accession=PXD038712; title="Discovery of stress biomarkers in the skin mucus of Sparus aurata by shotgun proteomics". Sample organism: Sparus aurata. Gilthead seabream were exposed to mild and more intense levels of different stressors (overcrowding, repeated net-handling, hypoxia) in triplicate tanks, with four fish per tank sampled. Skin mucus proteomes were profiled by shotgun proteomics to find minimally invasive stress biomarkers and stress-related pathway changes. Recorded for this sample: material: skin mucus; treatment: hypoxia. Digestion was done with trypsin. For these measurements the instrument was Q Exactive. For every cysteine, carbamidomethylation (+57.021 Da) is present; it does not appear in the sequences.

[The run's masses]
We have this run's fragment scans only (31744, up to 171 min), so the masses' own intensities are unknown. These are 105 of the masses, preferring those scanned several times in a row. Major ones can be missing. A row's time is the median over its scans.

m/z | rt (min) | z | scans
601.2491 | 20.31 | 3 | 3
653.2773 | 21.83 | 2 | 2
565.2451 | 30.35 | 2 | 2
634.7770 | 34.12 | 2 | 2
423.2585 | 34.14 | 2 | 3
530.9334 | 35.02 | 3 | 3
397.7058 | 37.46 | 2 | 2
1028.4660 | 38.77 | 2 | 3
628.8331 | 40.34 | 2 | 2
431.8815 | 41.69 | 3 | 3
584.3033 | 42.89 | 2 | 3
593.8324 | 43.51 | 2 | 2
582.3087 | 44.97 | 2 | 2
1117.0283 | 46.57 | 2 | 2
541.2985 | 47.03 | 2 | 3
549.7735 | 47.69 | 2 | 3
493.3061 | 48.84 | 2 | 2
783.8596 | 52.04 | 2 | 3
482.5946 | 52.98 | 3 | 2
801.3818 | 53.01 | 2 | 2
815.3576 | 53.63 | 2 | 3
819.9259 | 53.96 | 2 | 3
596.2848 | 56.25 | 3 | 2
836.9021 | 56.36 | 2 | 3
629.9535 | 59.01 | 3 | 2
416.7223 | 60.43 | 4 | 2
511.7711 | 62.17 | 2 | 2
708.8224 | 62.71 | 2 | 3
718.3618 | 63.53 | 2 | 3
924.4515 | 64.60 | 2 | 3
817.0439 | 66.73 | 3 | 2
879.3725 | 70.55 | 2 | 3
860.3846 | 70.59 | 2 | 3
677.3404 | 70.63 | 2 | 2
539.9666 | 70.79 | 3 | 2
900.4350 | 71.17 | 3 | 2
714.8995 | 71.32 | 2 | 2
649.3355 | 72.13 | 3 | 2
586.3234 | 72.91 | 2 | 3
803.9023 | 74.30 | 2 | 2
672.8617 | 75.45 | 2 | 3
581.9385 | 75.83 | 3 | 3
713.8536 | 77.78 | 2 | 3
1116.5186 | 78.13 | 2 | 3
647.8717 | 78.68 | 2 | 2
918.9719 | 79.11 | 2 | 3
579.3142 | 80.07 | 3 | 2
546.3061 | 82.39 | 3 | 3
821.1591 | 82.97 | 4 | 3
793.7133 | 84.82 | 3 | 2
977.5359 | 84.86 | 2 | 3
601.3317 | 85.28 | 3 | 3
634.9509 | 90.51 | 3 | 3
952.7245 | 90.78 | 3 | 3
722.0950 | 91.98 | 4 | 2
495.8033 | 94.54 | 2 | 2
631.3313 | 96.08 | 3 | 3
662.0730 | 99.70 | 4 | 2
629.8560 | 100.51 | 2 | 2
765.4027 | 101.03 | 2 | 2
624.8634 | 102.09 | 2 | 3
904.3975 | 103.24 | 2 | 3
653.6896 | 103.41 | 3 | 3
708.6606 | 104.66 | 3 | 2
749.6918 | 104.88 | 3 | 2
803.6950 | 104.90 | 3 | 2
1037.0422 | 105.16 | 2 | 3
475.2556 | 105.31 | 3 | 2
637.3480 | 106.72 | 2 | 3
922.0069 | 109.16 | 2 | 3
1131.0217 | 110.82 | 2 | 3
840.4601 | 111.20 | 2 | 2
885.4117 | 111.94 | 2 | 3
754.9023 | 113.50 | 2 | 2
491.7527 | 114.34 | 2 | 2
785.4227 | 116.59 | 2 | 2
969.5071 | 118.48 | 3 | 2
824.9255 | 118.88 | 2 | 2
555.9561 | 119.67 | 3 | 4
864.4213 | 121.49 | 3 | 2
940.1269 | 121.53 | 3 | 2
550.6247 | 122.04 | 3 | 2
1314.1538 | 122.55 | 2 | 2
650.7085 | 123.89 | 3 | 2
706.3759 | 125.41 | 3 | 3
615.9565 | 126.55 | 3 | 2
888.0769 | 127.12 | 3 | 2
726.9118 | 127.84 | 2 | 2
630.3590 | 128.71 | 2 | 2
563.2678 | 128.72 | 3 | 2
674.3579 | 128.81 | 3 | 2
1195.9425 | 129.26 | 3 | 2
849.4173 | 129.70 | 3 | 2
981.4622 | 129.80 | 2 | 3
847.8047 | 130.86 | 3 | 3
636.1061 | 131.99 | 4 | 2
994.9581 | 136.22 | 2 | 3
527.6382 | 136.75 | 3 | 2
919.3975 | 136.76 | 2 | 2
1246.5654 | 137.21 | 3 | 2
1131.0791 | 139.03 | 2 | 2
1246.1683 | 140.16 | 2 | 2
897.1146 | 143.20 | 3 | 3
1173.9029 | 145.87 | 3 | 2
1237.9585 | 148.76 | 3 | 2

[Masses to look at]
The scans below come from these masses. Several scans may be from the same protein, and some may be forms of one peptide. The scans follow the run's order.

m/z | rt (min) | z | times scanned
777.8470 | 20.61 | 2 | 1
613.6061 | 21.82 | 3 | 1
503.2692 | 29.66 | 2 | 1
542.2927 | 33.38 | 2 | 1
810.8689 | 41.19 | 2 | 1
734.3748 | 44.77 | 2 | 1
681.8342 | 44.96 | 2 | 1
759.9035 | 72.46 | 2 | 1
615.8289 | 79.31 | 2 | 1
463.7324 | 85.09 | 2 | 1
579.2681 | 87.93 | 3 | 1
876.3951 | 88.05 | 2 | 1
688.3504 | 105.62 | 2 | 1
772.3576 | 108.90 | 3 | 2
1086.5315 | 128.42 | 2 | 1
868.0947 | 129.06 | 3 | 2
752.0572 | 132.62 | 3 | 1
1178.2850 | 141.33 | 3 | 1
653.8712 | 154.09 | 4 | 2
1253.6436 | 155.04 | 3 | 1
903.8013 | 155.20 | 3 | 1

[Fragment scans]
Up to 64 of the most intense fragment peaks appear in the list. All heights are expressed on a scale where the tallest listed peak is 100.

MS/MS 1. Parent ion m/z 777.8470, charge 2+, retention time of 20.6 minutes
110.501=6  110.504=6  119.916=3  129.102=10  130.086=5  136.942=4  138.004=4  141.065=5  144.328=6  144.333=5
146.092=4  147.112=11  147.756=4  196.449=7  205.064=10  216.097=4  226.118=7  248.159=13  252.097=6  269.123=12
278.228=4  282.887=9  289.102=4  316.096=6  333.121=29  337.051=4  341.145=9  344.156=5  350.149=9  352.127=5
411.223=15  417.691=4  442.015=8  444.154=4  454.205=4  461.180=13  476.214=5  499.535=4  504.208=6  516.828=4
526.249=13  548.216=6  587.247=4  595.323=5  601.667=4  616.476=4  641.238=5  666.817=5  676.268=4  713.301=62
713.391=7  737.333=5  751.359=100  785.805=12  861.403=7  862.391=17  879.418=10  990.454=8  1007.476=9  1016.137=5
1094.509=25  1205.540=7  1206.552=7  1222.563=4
Possible identities:
  M(ox)GQQSQQPQDYTK (confidence 0.99)
What each peak is: 129.102 = y1-H2O; 130.086 = y1-NH3; 141.065 = b2-CH4SO; 147.112 = y1; 205.064 = b2; 216.097 = QS internal; 226.118 = QP internal; 248.159 = y2; 269.123 = b3-CH4SO; 316.096 = b3-NH3; 333.121 = b3; 341.145 = PQD internal; 344.156 = QQS internal; 411.223 = y3; 444.154 = b4-NH3; 461.180 = b4; 504.208 = PQDY internal; 526.249 = y4; 548.216 = b5; 666.817 = y11-H2O 2+; 676.268 = b6; 751.359 = y6; 861.403 = y7-H2O; 862.391 = y7-NH3; 879.418 = y7; 990.454 = y8-NH3; 1007.476 = y8; 1094.509 = y9; 1205.540 = y10-NH3; 1206.552 = y10-NH3 isotope; 1222.563 = y10

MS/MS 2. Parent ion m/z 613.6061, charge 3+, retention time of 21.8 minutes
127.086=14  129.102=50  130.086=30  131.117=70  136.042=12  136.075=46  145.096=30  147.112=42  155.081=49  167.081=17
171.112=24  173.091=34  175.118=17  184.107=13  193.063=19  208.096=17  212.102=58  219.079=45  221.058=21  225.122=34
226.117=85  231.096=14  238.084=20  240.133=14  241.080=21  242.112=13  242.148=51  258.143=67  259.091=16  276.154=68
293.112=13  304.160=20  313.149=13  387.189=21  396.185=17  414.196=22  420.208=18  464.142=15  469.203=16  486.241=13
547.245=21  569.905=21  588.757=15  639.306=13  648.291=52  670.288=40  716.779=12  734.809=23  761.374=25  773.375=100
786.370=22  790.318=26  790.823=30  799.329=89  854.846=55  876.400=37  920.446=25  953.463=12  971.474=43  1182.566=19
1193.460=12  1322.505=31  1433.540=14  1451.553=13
Possible identities:
  LQEEYEQERENDEK (confidence 0.90)
What each peak is: 129.102 = y1-H2O; 130.086 = y1-NH3; 136.075 = immonium Y; 147.112 = y1; 225.122 = b2-NH3; 242.148 = b2; 258.143 = y2-H2O; 276.154 = y2; 588.757 = y9 2+; 670.288 = y10 2+; 734.809 = y11 2+; 790.318 = y12-H2O 2+; 790.823 = y12-NH3 2+; 799.329 = y12 2+; 854.846 = y13-NH3 2+

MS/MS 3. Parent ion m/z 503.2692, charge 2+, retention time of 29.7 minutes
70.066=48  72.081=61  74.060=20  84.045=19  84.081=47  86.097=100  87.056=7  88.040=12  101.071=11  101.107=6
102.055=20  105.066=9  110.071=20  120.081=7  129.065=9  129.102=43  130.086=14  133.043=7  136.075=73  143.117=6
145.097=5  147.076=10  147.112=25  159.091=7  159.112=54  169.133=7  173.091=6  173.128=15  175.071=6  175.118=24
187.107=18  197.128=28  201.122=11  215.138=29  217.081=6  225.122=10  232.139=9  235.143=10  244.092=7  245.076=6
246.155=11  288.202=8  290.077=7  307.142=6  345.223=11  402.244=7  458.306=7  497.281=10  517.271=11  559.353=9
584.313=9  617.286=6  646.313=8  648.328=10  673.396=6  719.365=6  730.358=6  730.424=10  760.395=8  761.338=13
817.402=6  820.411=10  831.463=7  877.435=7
Possible identities:
  SSTGNTILGR (confidence 0.98)
What each peak is: 74.060 = immonium T; 86.097 = immonium L/I; 87.056 = immonium N; 147.076 = a2; 175.071 = b2; 175.118 = y1; 232.139 = y2; 345.223 = y3; 458.306 = y4; 559.353 = y5; 673.396 = y6; 730.424 = y7; 831.463 = y8
Probably co-isolated: ELDEDNIR, charge 2, m/z 502.24; its peaks: 288.202 = y2; 402.244 = y3; 517.271 = y4; 646.313 = y5; 761.338 = y6

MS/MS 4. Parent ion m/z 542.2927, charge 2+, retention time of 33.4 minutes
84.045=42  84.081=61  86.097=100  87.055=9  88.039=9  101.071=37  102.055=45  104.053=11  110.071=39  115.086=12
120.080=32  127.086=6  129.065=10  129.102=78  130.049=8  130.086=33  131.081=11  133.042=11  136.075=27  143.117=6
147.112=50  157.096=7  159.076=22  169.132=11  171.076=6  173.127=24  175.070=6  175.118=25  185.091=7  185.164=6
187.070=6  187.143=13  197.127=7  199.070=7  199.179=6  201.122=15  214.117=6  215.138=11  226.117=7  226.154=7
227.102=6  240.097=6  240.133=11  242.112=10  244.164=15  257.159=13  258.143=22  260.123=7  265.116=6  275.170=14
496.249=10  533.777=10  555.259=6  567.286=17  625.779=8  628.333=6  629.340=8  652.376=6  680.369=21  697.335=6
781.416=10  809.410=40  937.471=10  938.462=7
Possible identities:
  (pyro)-QRVEALEQK (confidence 0.99)
What each peak is: 84.045 = a1; 84.081 = immonium K-NH3; 86.097 = immonium L/I; 101.071 = immonium Q; 102.055 = immonium E; 129.102 = y1-H2O; 130.086 = y1-NH3; 147.112 = y1; 257.159 = y2-H2O; 258.143 = y2-NH3; 275.170 = y2; 496.249 = b4; 533.777 = p-NH3 2+; 567.286 = b5; 652.376 = a6; 680.369 = b6; 781.416 = a7; 809.410 = b7; 937.471 = b8

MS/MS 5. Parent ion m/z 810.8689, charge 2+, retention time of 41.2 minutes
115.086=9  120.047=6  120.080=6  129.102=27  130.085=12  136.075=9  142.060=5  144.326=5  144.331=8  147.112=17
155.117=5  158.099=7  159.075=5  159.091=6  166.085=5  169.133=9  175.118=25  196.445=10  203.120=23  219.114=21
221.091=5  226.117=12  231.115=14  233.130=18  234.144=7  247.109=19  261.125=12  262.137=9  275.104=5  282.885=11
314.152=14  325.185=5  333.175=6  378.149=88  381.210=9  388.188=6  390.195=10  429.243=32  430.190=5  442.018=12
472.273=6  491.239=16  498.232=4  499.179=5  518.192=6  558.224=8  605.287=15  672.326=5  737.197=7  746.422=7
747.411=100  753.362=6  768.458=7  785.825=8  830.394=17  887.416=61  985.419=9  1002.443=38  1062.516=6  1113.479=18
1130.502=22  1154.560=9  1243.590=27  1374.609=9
Possible identities:
  M(ox)VMIQDGPQNTGADK (confidence 0.75)
  MVM(ox)IQDGPQNTGADK (confidence 0.25)
Positional isomers that this scan does not fully resolve.
What each peak is, assuming the first: 120.047 = a1; 129.102 = y1-H2O; 130.085 = y1-NH3; 147.112 = y1; 159.075 = TG internal; 203.120 = VM-CO internal; 219.114 = a2; 226.117 = PQ internal; 231.115 = VM internal; 247.109 = b2; 262.137 = y2; 314.152 = b3-CH4SO; 333.175 = y3; 378.149 = b3; 390.195 = y4; 491.239 = b4; 605.287 = y6; 830.394 = y8; 887.416 = y9; 985.419 = y10-NH3; 1002.443 = y10; 1130.502 = b10; 1243.590 = y12; 1374.609 = y13

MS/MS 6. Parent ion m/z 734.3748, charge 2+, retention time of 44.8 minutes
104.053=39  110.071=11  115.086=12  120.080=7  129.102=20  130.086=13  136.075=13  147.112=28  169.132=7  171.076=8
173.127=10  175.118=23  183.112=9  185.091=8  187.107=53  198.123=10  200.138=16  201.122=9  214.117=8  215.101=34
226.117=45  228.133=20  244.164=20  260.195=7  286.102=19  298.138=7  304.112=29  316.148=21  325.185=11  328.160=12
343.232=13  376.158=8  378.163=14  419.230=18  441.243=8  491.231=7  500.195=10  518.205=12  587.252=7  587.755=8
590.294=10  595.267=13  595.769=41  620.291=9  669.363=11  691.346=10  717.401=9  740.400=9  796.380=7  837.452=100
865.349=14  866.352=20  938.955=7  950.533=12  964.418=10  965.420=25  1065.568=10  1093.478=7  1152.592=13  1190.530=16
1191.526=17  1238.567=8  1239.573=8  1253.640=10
Possible identities:
  DVTSDLPAGHQSLK (confidence 0.99)
What each peak is: 110.071 = immonium H; 129.102 = y1-H2O; 130.086 = y1-NH3; 147.112 = y1; 173.127 = VT-CO internal; 183.112 = VT-H2O internal; 187.107 = a2; 201.122 = VT internal; 215.101 = b2; 226.117 = PAG internal; 260.195 = y2; 286.102 = TSD-H2O internal; 298.138 = b3-H2O; 304.112 = TSD internal; 316.148 = b3; 419.230 = y8 2+; 491.231 = PAGHQ internal; 500.195 = b5-H2O; 518.205 = b5; 595.769 = b12-H2O 2+; 669.363 = y6; 740.400 = y7; 837.452 = y8; 950.533 = y9; 1065.568 = y10; 1152.592 = y11; 1190.530 = b12-H2O; 1191.526 = b12-NH3; 1253.640 = y12

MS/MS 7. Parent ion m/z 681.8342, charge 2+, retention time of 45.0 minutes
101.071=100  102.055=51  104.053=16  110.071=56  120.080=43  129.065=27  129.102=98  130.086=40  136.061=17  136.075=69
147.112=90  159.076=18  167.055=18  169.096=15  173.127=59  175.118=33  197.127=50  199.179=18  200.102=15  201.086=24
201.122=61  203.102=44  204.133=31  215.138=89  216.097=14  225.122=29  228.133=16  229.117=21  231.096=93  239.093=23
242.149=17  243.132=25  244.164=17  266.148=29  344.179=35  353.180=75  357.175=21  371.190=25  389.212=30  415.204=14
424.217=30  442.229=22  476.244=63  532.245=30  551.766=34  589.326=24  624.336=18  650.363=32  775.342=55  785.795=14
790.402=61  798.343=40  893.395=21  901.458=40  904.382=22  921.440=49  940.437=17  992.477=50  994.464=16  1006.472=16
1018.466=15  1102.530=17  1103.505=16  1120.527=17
Possible identities:
  EIQAMSNLSGQGK (confidence 0.90)
What each peak is: 101.071 = immonium Q; 102.055 = a1; 104.053 = immonium M; 129.102 = y1-H2O; 130.086 = y1-NH3; 147.112 = y1; 204.133 = y2; 215.138 = a2; 225.122 = b2-H2O; 243.132 = b2; 353.180 = b3-H2O; 371.190 = b3; 389.212 = y4; 424.217 = b4-H2O; 442.229 = b4; 476.244 = y5; 551.766 = y11-H2O 2+; 589.326 = y6; 790.402 = y8; 921.440 = y9; 992.477 = y10; 1102.530 = y11-H2O; 1103.505 = y11-NH3; 1120.527 = y11

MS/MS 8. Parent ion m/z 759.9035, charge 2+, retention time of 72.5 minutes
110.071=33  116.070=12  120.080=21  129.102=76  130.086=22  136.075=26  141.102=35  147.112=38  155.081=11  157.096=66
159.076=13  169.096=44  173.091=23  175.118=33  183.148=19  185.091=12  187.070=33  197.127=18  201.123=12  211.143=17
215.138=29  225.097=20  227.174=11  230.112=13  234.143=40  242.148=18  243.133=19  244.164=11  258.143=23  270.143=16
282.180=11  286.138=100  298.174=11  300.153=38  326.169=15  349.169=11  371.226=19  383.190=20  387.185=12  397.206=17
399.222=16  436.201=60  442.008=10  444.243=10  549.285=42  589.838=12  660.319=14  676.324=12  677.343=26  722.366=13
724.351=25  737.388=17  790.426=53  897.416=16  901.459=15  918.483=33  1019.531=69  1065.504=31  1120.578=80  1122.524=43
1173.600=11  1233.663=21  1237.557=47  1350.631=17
Possible identities:
  VGELTTQLQISDSK (confidence 0.99)
What each peak is: 129.102 = a2; 130.086 = y1-NH3; 147.112 = y1; 157.096 = b2; 159.076 = GE-CO internal; 187.070 = GE internal; 197.127 = LT-H2O internal; 201.123 = IS internal; 215.138 = LT internal; 230.112 = TQ internal; 234.143 = y2; 242.148 = QL internal; 243.133 = EL internal; 258.143 = a3; 286.138 = b3; 300.153 = GEL internal; 349.169 = y3; 371.226 = a4; 399.222 = b4; 436.201 = y4; 444.243 = LTTQ internal; 549.285 = y5; 660.319 = y6-NH3; 677.343 = y6; 790.426 = y7; 901.459 = y8-NH3; 918.483 = y8; 1019.531 = y9; 1120.578 = y10; 1233.663 = y11

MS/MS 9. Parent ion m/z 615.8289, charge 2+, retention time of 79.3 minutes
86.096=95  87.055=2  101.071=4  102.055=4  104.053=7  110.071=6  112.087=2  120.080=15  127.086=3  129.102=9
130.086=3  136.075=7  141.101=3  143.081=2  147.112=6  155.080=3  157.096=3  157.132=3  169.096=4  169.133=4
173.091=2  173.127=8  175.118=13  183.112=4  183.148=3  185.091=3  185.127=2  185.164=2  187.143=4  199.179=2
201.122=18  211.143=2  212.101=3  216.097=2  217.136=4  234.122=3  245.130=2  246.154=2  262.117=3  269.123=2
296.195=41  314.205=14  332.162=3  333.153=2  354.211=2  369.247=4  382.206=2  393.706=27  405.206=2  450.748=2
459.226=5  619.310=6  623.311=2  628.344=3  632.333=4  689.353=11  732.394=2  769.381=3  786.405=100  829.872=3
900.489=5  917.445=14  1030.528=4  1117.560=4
Possible identities:
  ISIMPGGGITER (confidence 0.99)
What each peak is: 86.096 = immonium L/I; 102.055 = immonium E; 104.053 = immonium M; 112.087 = immonium R-NH3; 127.086 = PG-CO internal; 155.080 = PG internal; 173.127 = a2; 175.118 = y1; 183.112 = b2-H2O; 201.122 = b2; 212.101 = PGG internal; 217.136 = IM-CO internal; 245.130 = IM internal; 269.123 = PGGG internal; 296.195 = b3-H2O; 314.205 = b3; 332.162 = SIM internal; 382.206 = PGGGI internal; 393.706 = y8 2+; 405.206 = y3; 459.226 = y9 2+; 632.333 = y6; 689.353 = y7; 769.381 = y8-NH3; 786.405 = y8; 917.445 = y9; 1030.528 = y10; 1117.560 = y11

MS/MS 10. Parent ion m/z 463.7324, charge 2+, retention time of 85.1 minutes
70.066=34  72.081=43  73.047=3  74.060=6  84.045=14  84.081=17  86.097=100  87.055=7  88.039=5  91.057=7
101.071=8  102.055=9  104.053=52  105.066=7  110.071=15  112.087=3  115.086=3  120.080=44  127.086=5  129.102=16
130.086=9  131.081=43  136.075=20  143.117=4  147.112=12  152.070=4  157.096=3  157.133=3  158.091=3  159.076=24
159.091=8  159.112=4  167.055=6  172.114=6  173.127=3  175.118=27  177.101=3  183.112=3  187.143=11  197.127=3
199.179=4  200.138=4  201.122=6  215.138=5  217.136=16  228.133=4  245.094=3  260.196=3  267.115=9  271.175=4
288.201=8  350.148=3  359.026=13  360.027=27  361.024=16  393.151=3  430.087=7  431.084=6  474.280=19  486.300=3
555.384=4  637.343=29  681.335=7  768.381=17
Possible identities:
  SAMYWLR (confidence 0.99)
What each peak is: 86.097 = immonium L/I; 104.053 = immonium M; 112.087 = immonium R-NH3; 131.081 = a2; 136.075 = immonium Y; 158.091 = y1-NH3; 159.076 = b2; 159.091 = immonium W; 175.118 = y1; 271.175 = y2-NH3; 288.201 = y2; 350.148 = YW internal; 474.280 = y3; 637.343 = y4; 768.381 = y5

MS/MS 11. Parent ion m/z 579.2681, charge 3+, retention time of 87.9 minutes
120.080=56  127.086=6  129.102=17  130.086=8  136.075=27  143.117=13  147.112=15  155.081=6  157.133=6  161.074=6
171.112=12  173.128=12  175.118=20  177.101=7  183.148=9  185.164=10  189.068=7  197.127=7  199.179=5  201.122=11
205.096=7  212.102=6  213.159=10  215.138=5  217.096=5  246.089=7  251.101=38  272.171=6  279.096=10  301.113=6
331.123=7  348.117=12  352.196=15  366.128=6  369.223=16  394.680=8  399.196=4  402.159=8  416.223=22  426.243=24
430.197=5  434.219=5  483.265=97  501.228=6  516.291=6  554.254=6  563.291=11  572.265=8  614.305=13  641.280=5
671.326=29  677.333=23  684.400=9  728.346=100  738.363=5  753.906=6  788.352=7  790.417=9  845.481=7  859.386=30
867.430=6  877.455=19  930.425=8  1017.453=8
Possible identities:
  VATNDAFSAMGGMGGPPR (confidence 0.99)
What each peak is: 120.080 = immonium F; 127.086 = GP-CO internal; 143.117 = a2; 155.081 = GP internal; 161.074 = MG-CO internal; 171.112 = b2; 175.118 = y1; 189.068 = MG internal; 212.102 = GGP internal; 246.089 = MGG internal; 272.171 = y2; 301.113 = NDA internal; 331.123 = TND internal; 352.196 = y3-NH3; 369.223 = y3; 402.159 = ATND internal; 426.243 = y4; 430.197 = y9 2+; 483.265 = y5; 501.228 = b5; 554.254 = b6-H2O; 572.265 = b6; 614.305 = y6; 671.326 = y7; 728.346 = y8; 788.352 = b8-H2O; 859.386 = y9; 930.425 = y10; 1017.453 = y11

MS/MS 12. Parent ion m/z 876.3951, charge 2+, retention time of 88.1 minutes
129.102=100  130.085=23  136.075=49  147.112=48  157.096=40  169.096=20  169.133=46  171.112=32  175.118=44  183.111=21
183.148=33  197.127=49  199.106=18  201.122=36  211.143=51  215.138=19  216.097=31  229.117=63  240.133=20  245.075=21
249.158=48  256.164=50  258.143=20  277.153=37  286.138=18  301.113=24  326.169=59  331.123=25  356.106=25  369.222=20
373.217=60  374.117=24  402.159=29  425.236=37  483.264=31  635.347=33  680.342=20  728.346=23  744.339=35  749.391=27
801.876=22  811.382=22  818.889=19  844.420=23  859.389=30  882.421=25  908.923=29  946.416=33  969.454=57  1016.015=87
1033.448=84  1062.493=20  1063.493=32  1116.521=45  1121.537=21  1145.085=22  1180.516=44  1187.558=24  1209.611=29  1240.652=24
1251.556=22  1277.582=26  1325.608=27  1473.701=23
Relative to scan 11, the neutral mass is about 15.99 Da heavier. Shared peaks include that scan's b2, y1, y3, y5 and y8. Shifted by that mass: that scan's y10 to 946.416, y11 to 1033.448.
Possible identities:
  VATNDAFSAM(ox)GGMGGPPR (confidence 0.70)
  VATNDAFSAMGGM(ox)GGPPR (confidence 0.25)
Positional isomers that this scan does not fully resolve.
What each peak is, assuming the first: 171.112 = b2; 175.118 = y1; 369.222 = y3; 483.264 = y5; 728.346 = y8; 811.382 = y9-CH4SO; 859.389 = b9-H2O; 882.421 = y10-CH4SO; 946.416 = y10; 969.454 = y11-CH4SO; 1033.448 = y11; 1116.521 = y12-CH4SO; 1180.516 = y12; 1187.558 = y13-CH4SO; 1251.556 = y13

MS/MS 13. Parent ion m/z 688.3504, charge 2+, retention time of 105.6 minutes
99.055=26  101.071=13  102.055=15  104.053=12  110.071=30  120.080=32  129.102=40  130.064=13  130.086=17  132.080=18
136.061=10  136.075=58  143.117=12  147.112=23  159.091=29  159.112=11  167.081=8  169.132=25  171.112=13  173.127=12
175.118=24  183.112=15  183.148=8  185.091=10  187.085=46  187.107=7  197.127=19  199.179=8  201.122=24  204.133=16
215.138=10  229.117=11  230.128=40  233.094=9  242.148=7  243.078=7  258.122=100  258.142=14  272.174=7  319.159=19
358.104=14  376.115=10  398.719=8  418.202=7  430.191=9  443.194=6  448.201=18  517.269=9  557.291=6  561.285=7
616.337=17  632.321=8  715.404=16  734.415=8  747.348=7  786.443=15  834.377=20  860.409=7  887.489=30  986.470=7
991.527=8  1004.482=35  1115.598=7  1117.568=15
Possible identities:
  EMDITAVVVGADR (confidence 0.99)
What each peak is: 102.055 = a1; 104.053 = immonium M; 175.118 = y1; 233.094 = a2; 243.078 = b2-H2O; 358.104 = b3-H2O; 376.115 = b3; 418.202 = y4; 517.269 = y5; 616.337 = y6; 715.404 = y7; 786.443 = y8; 887.489 = y9; 1115.598 = y11
Probably co-isolated: AWIGLSDAIEDGK, charge 2, m/z 687.85; its peaks: 147.112 = y1; 204.133 = y2; 258.122 = b2; 319.159 = y3; 448.201 = y4; 561.285 = y5; 632.321 = y6; 747.348 = y7; 834.377 = y8; 1004.482 = y10; 1117.568 = y11

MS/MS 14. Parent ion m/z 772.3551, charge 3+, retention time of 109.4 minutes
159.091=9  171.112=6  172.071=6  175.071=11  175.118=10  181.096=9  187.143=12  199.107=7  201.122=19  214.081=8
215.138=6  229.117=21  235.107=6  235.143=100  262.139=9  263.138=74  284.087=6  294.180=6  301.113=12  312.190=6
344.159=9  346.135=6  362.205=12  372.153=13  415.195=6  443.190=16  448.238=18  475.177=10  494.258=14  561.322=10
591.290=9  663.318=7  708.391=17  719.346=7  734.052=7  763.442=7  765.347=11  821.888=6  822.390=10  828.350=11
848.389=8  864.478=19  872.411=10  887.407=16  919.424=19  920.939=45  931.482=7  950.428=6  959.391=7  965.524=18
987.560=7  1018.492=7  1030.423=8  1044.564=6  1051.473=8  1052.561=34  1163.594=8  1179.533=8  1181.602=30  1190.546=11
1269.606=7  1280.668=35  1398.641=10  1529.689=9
Possible identities:
  SSGNEPTLMEDEFDRLPSYK (confidence 0.99)
What each peak is: 175.071 = b2; 199.107 = y3 2+; 214.081 = b3-H2O; 346.135 = b4; 475.177 = b5; 494.258 = y4; 763.442 = y6; 765.347 = y12 2+; 821.888 = y13 2+; 822.390 = y13 2+ isotope; 872.411 = y14 2+; 920.939 = y15 2+; 1269.606 = y10; 1398.641 = y11; 1529.689 = y12
Probably co-isolated: YVVESTGVFLSVDK, charge 2, m/z 771.91; its peaks: 262.139 = y2; 263.138 = b2; 362.205 = b3; 448.238 = y4; 561.322 = y5; 708.391 = y6; 864.478 = y8; 965.524 = y9; 1052.561 = y10; 1181.602 = y11; 1280.668 = y12

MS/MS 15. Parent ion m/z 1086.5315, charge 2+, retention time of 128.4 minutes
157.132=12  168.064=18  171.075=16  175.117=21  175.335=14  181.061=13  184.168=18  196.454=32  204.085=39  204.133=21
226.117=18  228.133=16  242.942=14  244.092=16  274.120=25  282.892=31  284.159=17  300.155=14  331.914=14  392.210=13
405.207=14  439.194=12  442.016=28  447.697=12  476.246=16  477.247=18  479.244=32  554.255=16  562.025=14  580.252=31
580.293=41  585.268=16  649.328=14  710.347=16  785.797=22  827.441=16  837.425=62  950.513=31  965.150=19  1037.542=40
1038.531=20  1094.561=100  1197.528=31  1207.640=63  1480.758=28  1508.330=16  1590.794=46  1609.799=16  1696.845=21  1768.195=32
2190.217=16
Possible identities:
  LCTTSECLLGSLGSLTSSTGK (confidence 0.99)
What each peak is: 204.133 = y2; 274.120 = b2; 392.210 = y4; 479.244 = y5; 580.293 = y6; 837.425 = y9; 950.513 = y10; 1037.542 = y11; 1094.561 = y12; 1207.640 = y13; 1480.758 = y15; 1609.799 = y16; 1696.845 = y17

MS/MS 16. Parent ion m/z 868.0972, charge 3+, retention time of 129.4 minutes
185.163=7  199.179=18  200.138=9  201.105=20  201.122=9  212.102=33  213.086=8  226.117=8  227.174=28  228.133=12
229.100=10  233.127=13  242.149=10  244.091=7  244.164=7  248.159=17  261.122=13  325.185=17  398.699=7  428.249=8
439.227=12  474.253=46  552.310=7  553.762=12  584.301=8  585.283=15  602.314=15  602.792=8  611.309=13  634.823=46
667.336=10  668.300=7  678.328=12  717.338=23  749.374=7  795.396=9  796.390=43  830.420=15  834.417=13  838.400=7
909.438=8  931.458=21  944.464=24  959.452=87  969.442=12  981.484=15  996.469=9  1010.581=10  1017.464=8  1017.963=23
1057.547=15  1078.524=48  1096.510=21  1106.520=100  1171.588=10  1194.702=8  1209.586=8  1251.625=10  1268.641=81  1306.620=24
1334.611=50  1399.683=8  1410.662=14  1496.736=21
Possible identities:
  RPLEDAGGYFPMPNLNIDQPETK (confidence 0.90)
What each peak is: 200.138 = NL-CO internal; 201.105 = PM-CO internal; 212.102 = PN internal; 226.117 = QP internal; 228.133 = NL internal; 229.100 = PM internal; 244.091 = DQ internal; 248.159 = y2; 325.185 = PNL internal; 398.699 = b8 2+; 439.227 = PNLN internal; 474.253 = y4; 552.310 = PNLNI internal; 553.762 = b10 2+; 584.301 = y5-H2O; 585.283 = y5-NH3; 602.314 = y5; 611.309 = b5; 634.823 = y11 2+; 667.336 = PNLNID internal; 717.338 = y6; 796.390 = b8; 830.420 = y7; 931.458 = a9; 944.464 = y8; 959.452 = b9; 996.469 = y18 2+; 1057.547 = y9; 1078.524 = a10; 1106.520 = b10; 1171.588 = y10; 1251.625 = y11-NH3; 1268.641 = y11; 1306.620 = a12; 1334.611 = b12; 1399.683 = y12; 1496.736 = y13

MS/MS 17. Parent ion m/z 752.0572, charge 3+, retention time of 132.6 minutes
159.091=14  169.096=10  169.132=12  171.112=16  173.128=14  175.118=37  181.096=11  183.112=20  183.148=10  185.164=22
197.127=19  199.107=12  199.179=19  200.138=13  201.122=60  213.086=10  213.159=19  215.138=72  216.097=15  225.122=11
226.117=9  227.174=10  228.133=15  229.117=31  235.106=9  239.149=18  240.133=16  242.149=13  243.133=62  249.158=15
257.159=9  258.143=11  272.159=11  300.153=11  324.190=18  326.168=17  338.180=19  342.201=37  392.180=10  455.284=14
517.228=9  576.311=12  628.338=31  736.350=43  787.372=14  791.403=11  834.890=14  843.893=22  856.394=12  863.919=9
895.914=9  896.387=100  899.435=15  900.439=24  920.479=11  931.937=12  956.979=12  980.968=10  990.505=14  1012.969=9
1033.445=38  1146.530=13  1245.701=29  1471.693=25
Possible identities:
  EIVLINTPDLLHPNMSEYR (confidence 0.99)
What each peak is: 171.112 = TP-CO internal; 175.118 = y1; 181.096 = TP-H2O internal; 185.164 = IV-CO internal; 199.107 = TP internal; 199.179 = LI-CO internal; 200.138 = IN-CO internal; 201.122 = DL-CO internal; 213.086 = PD internal; 213.159 = IV internal; 215.138 = a2; 216.097 = NT internal; 225.122 = b2-H2O; 227.174 = LI internal; 228.133 = IN internal; 229.117 = DL internal; 243.133 = b2; 324.190 = b3-H2O; 326.168 = PDL internal; 338.180 = y2; 342.201 = b3; 455.284 = b4; 517.228 = y8 2+; 576.311 = PDLLH internal; 736.350 = y12 2+; 834.890 = y14-H2O 2+; 843.893 = y14 2+; 896.387 = y7; 900.439 = y15 2+; 956.979 = y16 2+; 1033.445 = y8; 1146.530 = y9; 1471.693 = y12

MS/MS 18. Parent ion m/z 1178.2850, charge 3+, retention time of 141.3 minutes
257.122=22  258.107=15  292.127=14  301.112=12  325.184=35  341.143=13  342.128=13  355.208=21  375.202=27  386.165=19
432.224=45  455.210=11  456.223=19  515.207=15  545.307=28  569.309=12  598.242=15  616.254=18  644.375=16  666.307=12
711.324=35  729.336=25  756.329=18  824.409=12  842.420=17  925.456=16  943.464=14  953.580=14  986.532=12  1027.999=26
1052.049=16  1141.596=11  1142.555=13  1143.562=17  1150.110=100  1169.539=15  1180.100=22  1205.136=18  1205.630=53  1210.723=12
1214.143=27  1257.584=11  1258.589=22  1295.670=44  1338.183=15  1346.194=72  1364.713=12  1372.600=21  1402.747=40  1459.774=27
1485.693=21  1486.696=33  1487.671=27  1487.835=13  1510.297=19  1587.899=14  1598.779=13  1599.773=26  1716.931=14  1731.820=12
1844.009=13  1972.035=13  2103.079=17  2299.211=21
Possible identities:
  AGQEETLLTYQPVMQQEVNYTRPVIVLGPMK (confidence 0.90)
What each peak is: 257.122 = b3; 258.107 = QE internal; 292.127 = YQ internal; 325.184 = QPV internal; 375.202 = y3; 386.165 = b4; 432.224 = y4; 456.223 = QPVM internal; 515.207 = b5; 545.307 = y5; 598.242 = b6-H2O; 616.254 = b6; 644.375 = y6; 711.324 = b7-H2O; 729.336 = b7; 824.409 = b8-H2O; 842.420 = b8; 925.456 = b9-H2O; 943.464 = b9; 953.580 = y9; 986.532 = y17 2+; 1052.049 = y18 2+; 1141.596 = y20-NH3 2+; 1150.110 = y20 2+; 1205.136 = y21-H2O 2+; 1205.630 = y21-NH3 2+; 1210.723 = y11; 1214.143 = y21 2+; 1295.670 = y22 2+; 1346.194 = y23 2+; 1402.747 = y24 2+; 1487.835 = y13; 1844.009 = y16; 1972.035 = y17; 2103.079 = y18; 2299.211 = y20
Probably co-isolated: DGQPLNMILDDGGDLTNMVHAK, charge 2, m/z 1177.56; its peaks: 301.112 = b3; 355.208 = y3; 756.329 = b7; 1142.555 = y11; 1257.584 = y12; 1372.600 = y13; 1485.693 = y14; 1598.779 = y15

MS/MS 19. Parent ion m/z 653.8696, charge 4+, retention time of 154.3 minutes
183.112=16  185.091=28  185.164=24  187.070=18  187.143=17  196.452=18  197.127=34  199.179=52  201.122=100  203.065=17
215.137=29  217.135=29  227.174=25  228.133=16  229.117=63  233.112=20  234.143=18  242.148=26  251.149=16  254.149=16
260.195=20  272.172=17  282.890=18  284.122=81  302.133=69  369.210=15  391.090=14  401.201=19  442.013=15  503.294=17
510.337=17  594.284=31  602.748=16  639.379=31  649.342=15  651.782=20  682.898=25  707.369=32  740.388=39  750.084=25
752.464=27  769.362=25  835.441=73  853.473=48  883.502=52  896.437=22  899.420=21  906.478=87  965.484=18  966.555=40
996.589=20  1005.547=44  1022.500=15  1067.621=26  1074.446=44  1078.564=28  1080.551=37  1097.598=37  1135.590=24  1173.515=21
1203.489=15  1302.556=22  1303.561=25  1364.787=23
Possible identities:
  IGPVLSVSHGMGIPSIAIMLHELIK (confidence 0.90)
What each peak is: 187.143 = y3 2+; 260.195 = y2; 639.379 = y5; 682.898 = y12 2+; 752.464 = y6; 853.473 = y16-NH3 2+; 883.502 = y7; 996.589 = y8; 1067.621 = y9; 1078.564 = b11; 1135.590 = b12; 1364.787 = y12

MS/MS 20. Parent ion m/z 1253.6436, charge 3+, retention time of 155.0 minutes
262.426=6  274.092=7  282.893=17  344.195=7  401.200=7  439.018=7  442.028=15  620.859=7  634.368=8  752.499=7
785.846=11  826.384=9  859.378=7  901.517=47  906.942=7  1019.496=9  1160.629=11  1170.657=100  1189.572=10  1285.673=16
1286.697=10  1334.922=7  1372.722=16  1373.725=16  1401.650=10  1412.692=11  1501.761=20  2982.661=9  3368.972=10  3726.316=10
Possible identities:
  TIQNTFSSPVNDFTMILFTVESDPTAPAVVNFVR with an M+1 precursor (confidence 0.55)
What each peak is: 634.368 = y5; 901.517 = y8; 1170.657 = y11; 1189.572 = b11; 1285.673 = y12; 1372.722 = y13; 1373.725 = y13 isotope; 1501.761 = y14

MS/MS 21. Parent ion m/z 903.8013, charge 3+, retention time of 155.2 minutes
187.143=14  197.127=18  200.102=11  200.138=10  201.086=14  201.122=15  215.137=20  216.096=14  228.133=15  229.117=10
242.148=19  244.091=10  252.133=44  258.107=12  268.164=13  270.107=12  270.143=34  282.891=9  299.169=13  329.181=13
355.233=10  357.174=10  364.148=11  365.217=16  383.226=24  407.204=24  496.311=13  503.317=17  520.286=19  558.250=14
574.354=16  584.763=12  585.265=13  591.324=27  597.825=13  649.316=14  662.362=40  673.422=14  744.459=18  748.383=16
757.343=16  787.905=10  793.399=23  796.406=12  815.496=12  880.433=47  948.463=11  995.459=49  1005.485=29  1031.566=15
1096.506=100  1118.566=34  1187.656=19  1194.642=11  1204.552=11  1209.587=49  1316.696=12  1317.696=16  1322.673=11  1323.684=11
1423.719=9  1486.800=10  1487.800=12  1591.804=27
Possible identities:
  LTAYEAVAEGIPATLITDSMAALTMR (confidence 0.99)
What each peak is: 187.143 = a2; 197.127 = b2-H2O; 201.086 = EA internal; 215.137 = b2; 242.148 = AVA internal; 252.133 = y4-NH3 2+; 258.107 = AEG internal; 268.164 = b3-H2O; 270.143 = PAT internal; 357.174 = VAEG internal; 364.148 = AYE internal; 383.226 = IPAT internal; 407.204 = y3; 496.311 = PATLI internal; 520.286 = y4; 591.324 = y5; 649.316 = b6; 662.362 = y6; 748.383 = b7; 793.399 = y7; 796.406 = y15 2+; 880.433 = y8; 948.463 = b9; 995.459 = y9; 1005.485 = b10; 1096.506 = y10; 1118.566 = b11; 1209.587 = y11; 1322.673 = y12; 1323.684 = y12 isotope; 1423.719 = y13; 1591.804 = y15

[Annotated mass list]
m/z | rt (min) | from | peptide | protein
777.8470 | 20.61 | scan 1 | M(ox)GQQSQQPQDYTK | FUBP1
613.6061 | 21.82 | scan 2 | LQEEYEQERENDEK | AIG1-type G domain-containing protein (A0A671UDH9)
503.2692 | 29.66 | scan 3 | SSTGNTILGR | a variant or close relative of AIG1-type G domain-containing protein (A0A671UDH9)
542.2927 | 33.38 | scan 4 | (pyro)-QRVEALEQK | a variant or close relative of AIG1-type G domain-containing protein (A0A671UDH9)
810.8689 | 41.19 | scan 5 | M(ox)VMIQDGPQNTGADK (site uncertain) | FUBP1
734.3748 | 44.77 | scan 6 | DVTSDLPAGHQSLK | a variant or close relative of AIG1-type G domain-containing protein (A0A671UDH9)
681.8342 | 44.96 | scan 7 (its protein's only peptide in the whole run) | EIQAMSNLSGQGK | BANP (rests on one peptide)
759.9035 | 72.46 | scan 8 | VGELTTQLQISDSK | PPP1R21
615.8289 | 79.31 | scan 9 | ISIMPGGGITER | CUTC
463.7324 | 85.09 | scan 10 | SAMYWLR | UQCRC1
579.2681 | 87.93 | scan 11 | VATNDAFSAMGGMGGPPR | FUBP1
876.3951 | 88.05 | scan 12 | VATNDAFSAM(ox)GGMGGPPR (site uncertain) | FUBP1
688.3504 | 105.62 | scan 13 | EMDITAVVVGADR | MRI1
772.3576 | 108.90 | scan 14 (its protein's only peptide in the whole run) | SSGNEPTLMEDEFDRLPSYK | ptprc (rests on one peptide)
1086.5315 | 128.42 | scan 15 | LCTTSECLLGSLGSLTSSTGK | PPP1R21
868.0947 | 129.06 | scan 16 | RPLEDAGGYFPMPNLNIDQPETK | a variant or close relative of FUBP1
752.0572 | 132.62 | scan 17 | EIVLINTPDLLHPNMSEYR | a variant or close relative of AIG1-type G domain-containing protein (A0A671UDH9)
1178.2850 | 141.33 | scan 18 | AGQEETLLTYQPVMQQEVNYTRPVIVLGPMK | Disks large homolog 1 (A0A671YPS3)
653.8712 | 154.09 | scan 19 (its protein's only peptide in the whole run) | IGPVLSVSHGMGIPSIAIMLHELIK | UPP1 (rests on one peptide)
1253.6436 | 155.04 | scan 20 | TIQNTFSSPVNDFTMILFTVESDPTAPAVVNFVR with an M+1 precursor (uncertain) | a variant or close relative of AIG1-type G domain-containing protein (A0A671UDH9), if the peptide is right
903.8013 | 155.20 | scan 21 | LTAYEAVAEGIPATLITDSMAALTMR | MRI1

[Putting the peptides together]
- Scans 1, 5, 11, 12 and 16: 4 peptides of Far upstream element (FUSE) binding protein 1 (FUBP1, A0A671VBB2) or of its close relatives.
- Scans 2, 3, 4, 6 and 17: 5 peptides of AIG1-type G domain-containing protein (LOC115581333, A0A671UDH9) or of its close relatives. Scan 20 may belong here too.
- Scans 8 and 15: 2 peptides of Protein phosphatase 1 regulatory subunit 21 (PPP1R21, A0A671YQL8). These scans cover residues 463-483 and 681-694 of its 786 residues.
- Scans 13 and 21: 2 peptides of Methylthioribose-1-phosphate isomerase (MRI1, A0A671TKU8). These scans cover residues 204-242 of its 353 residues.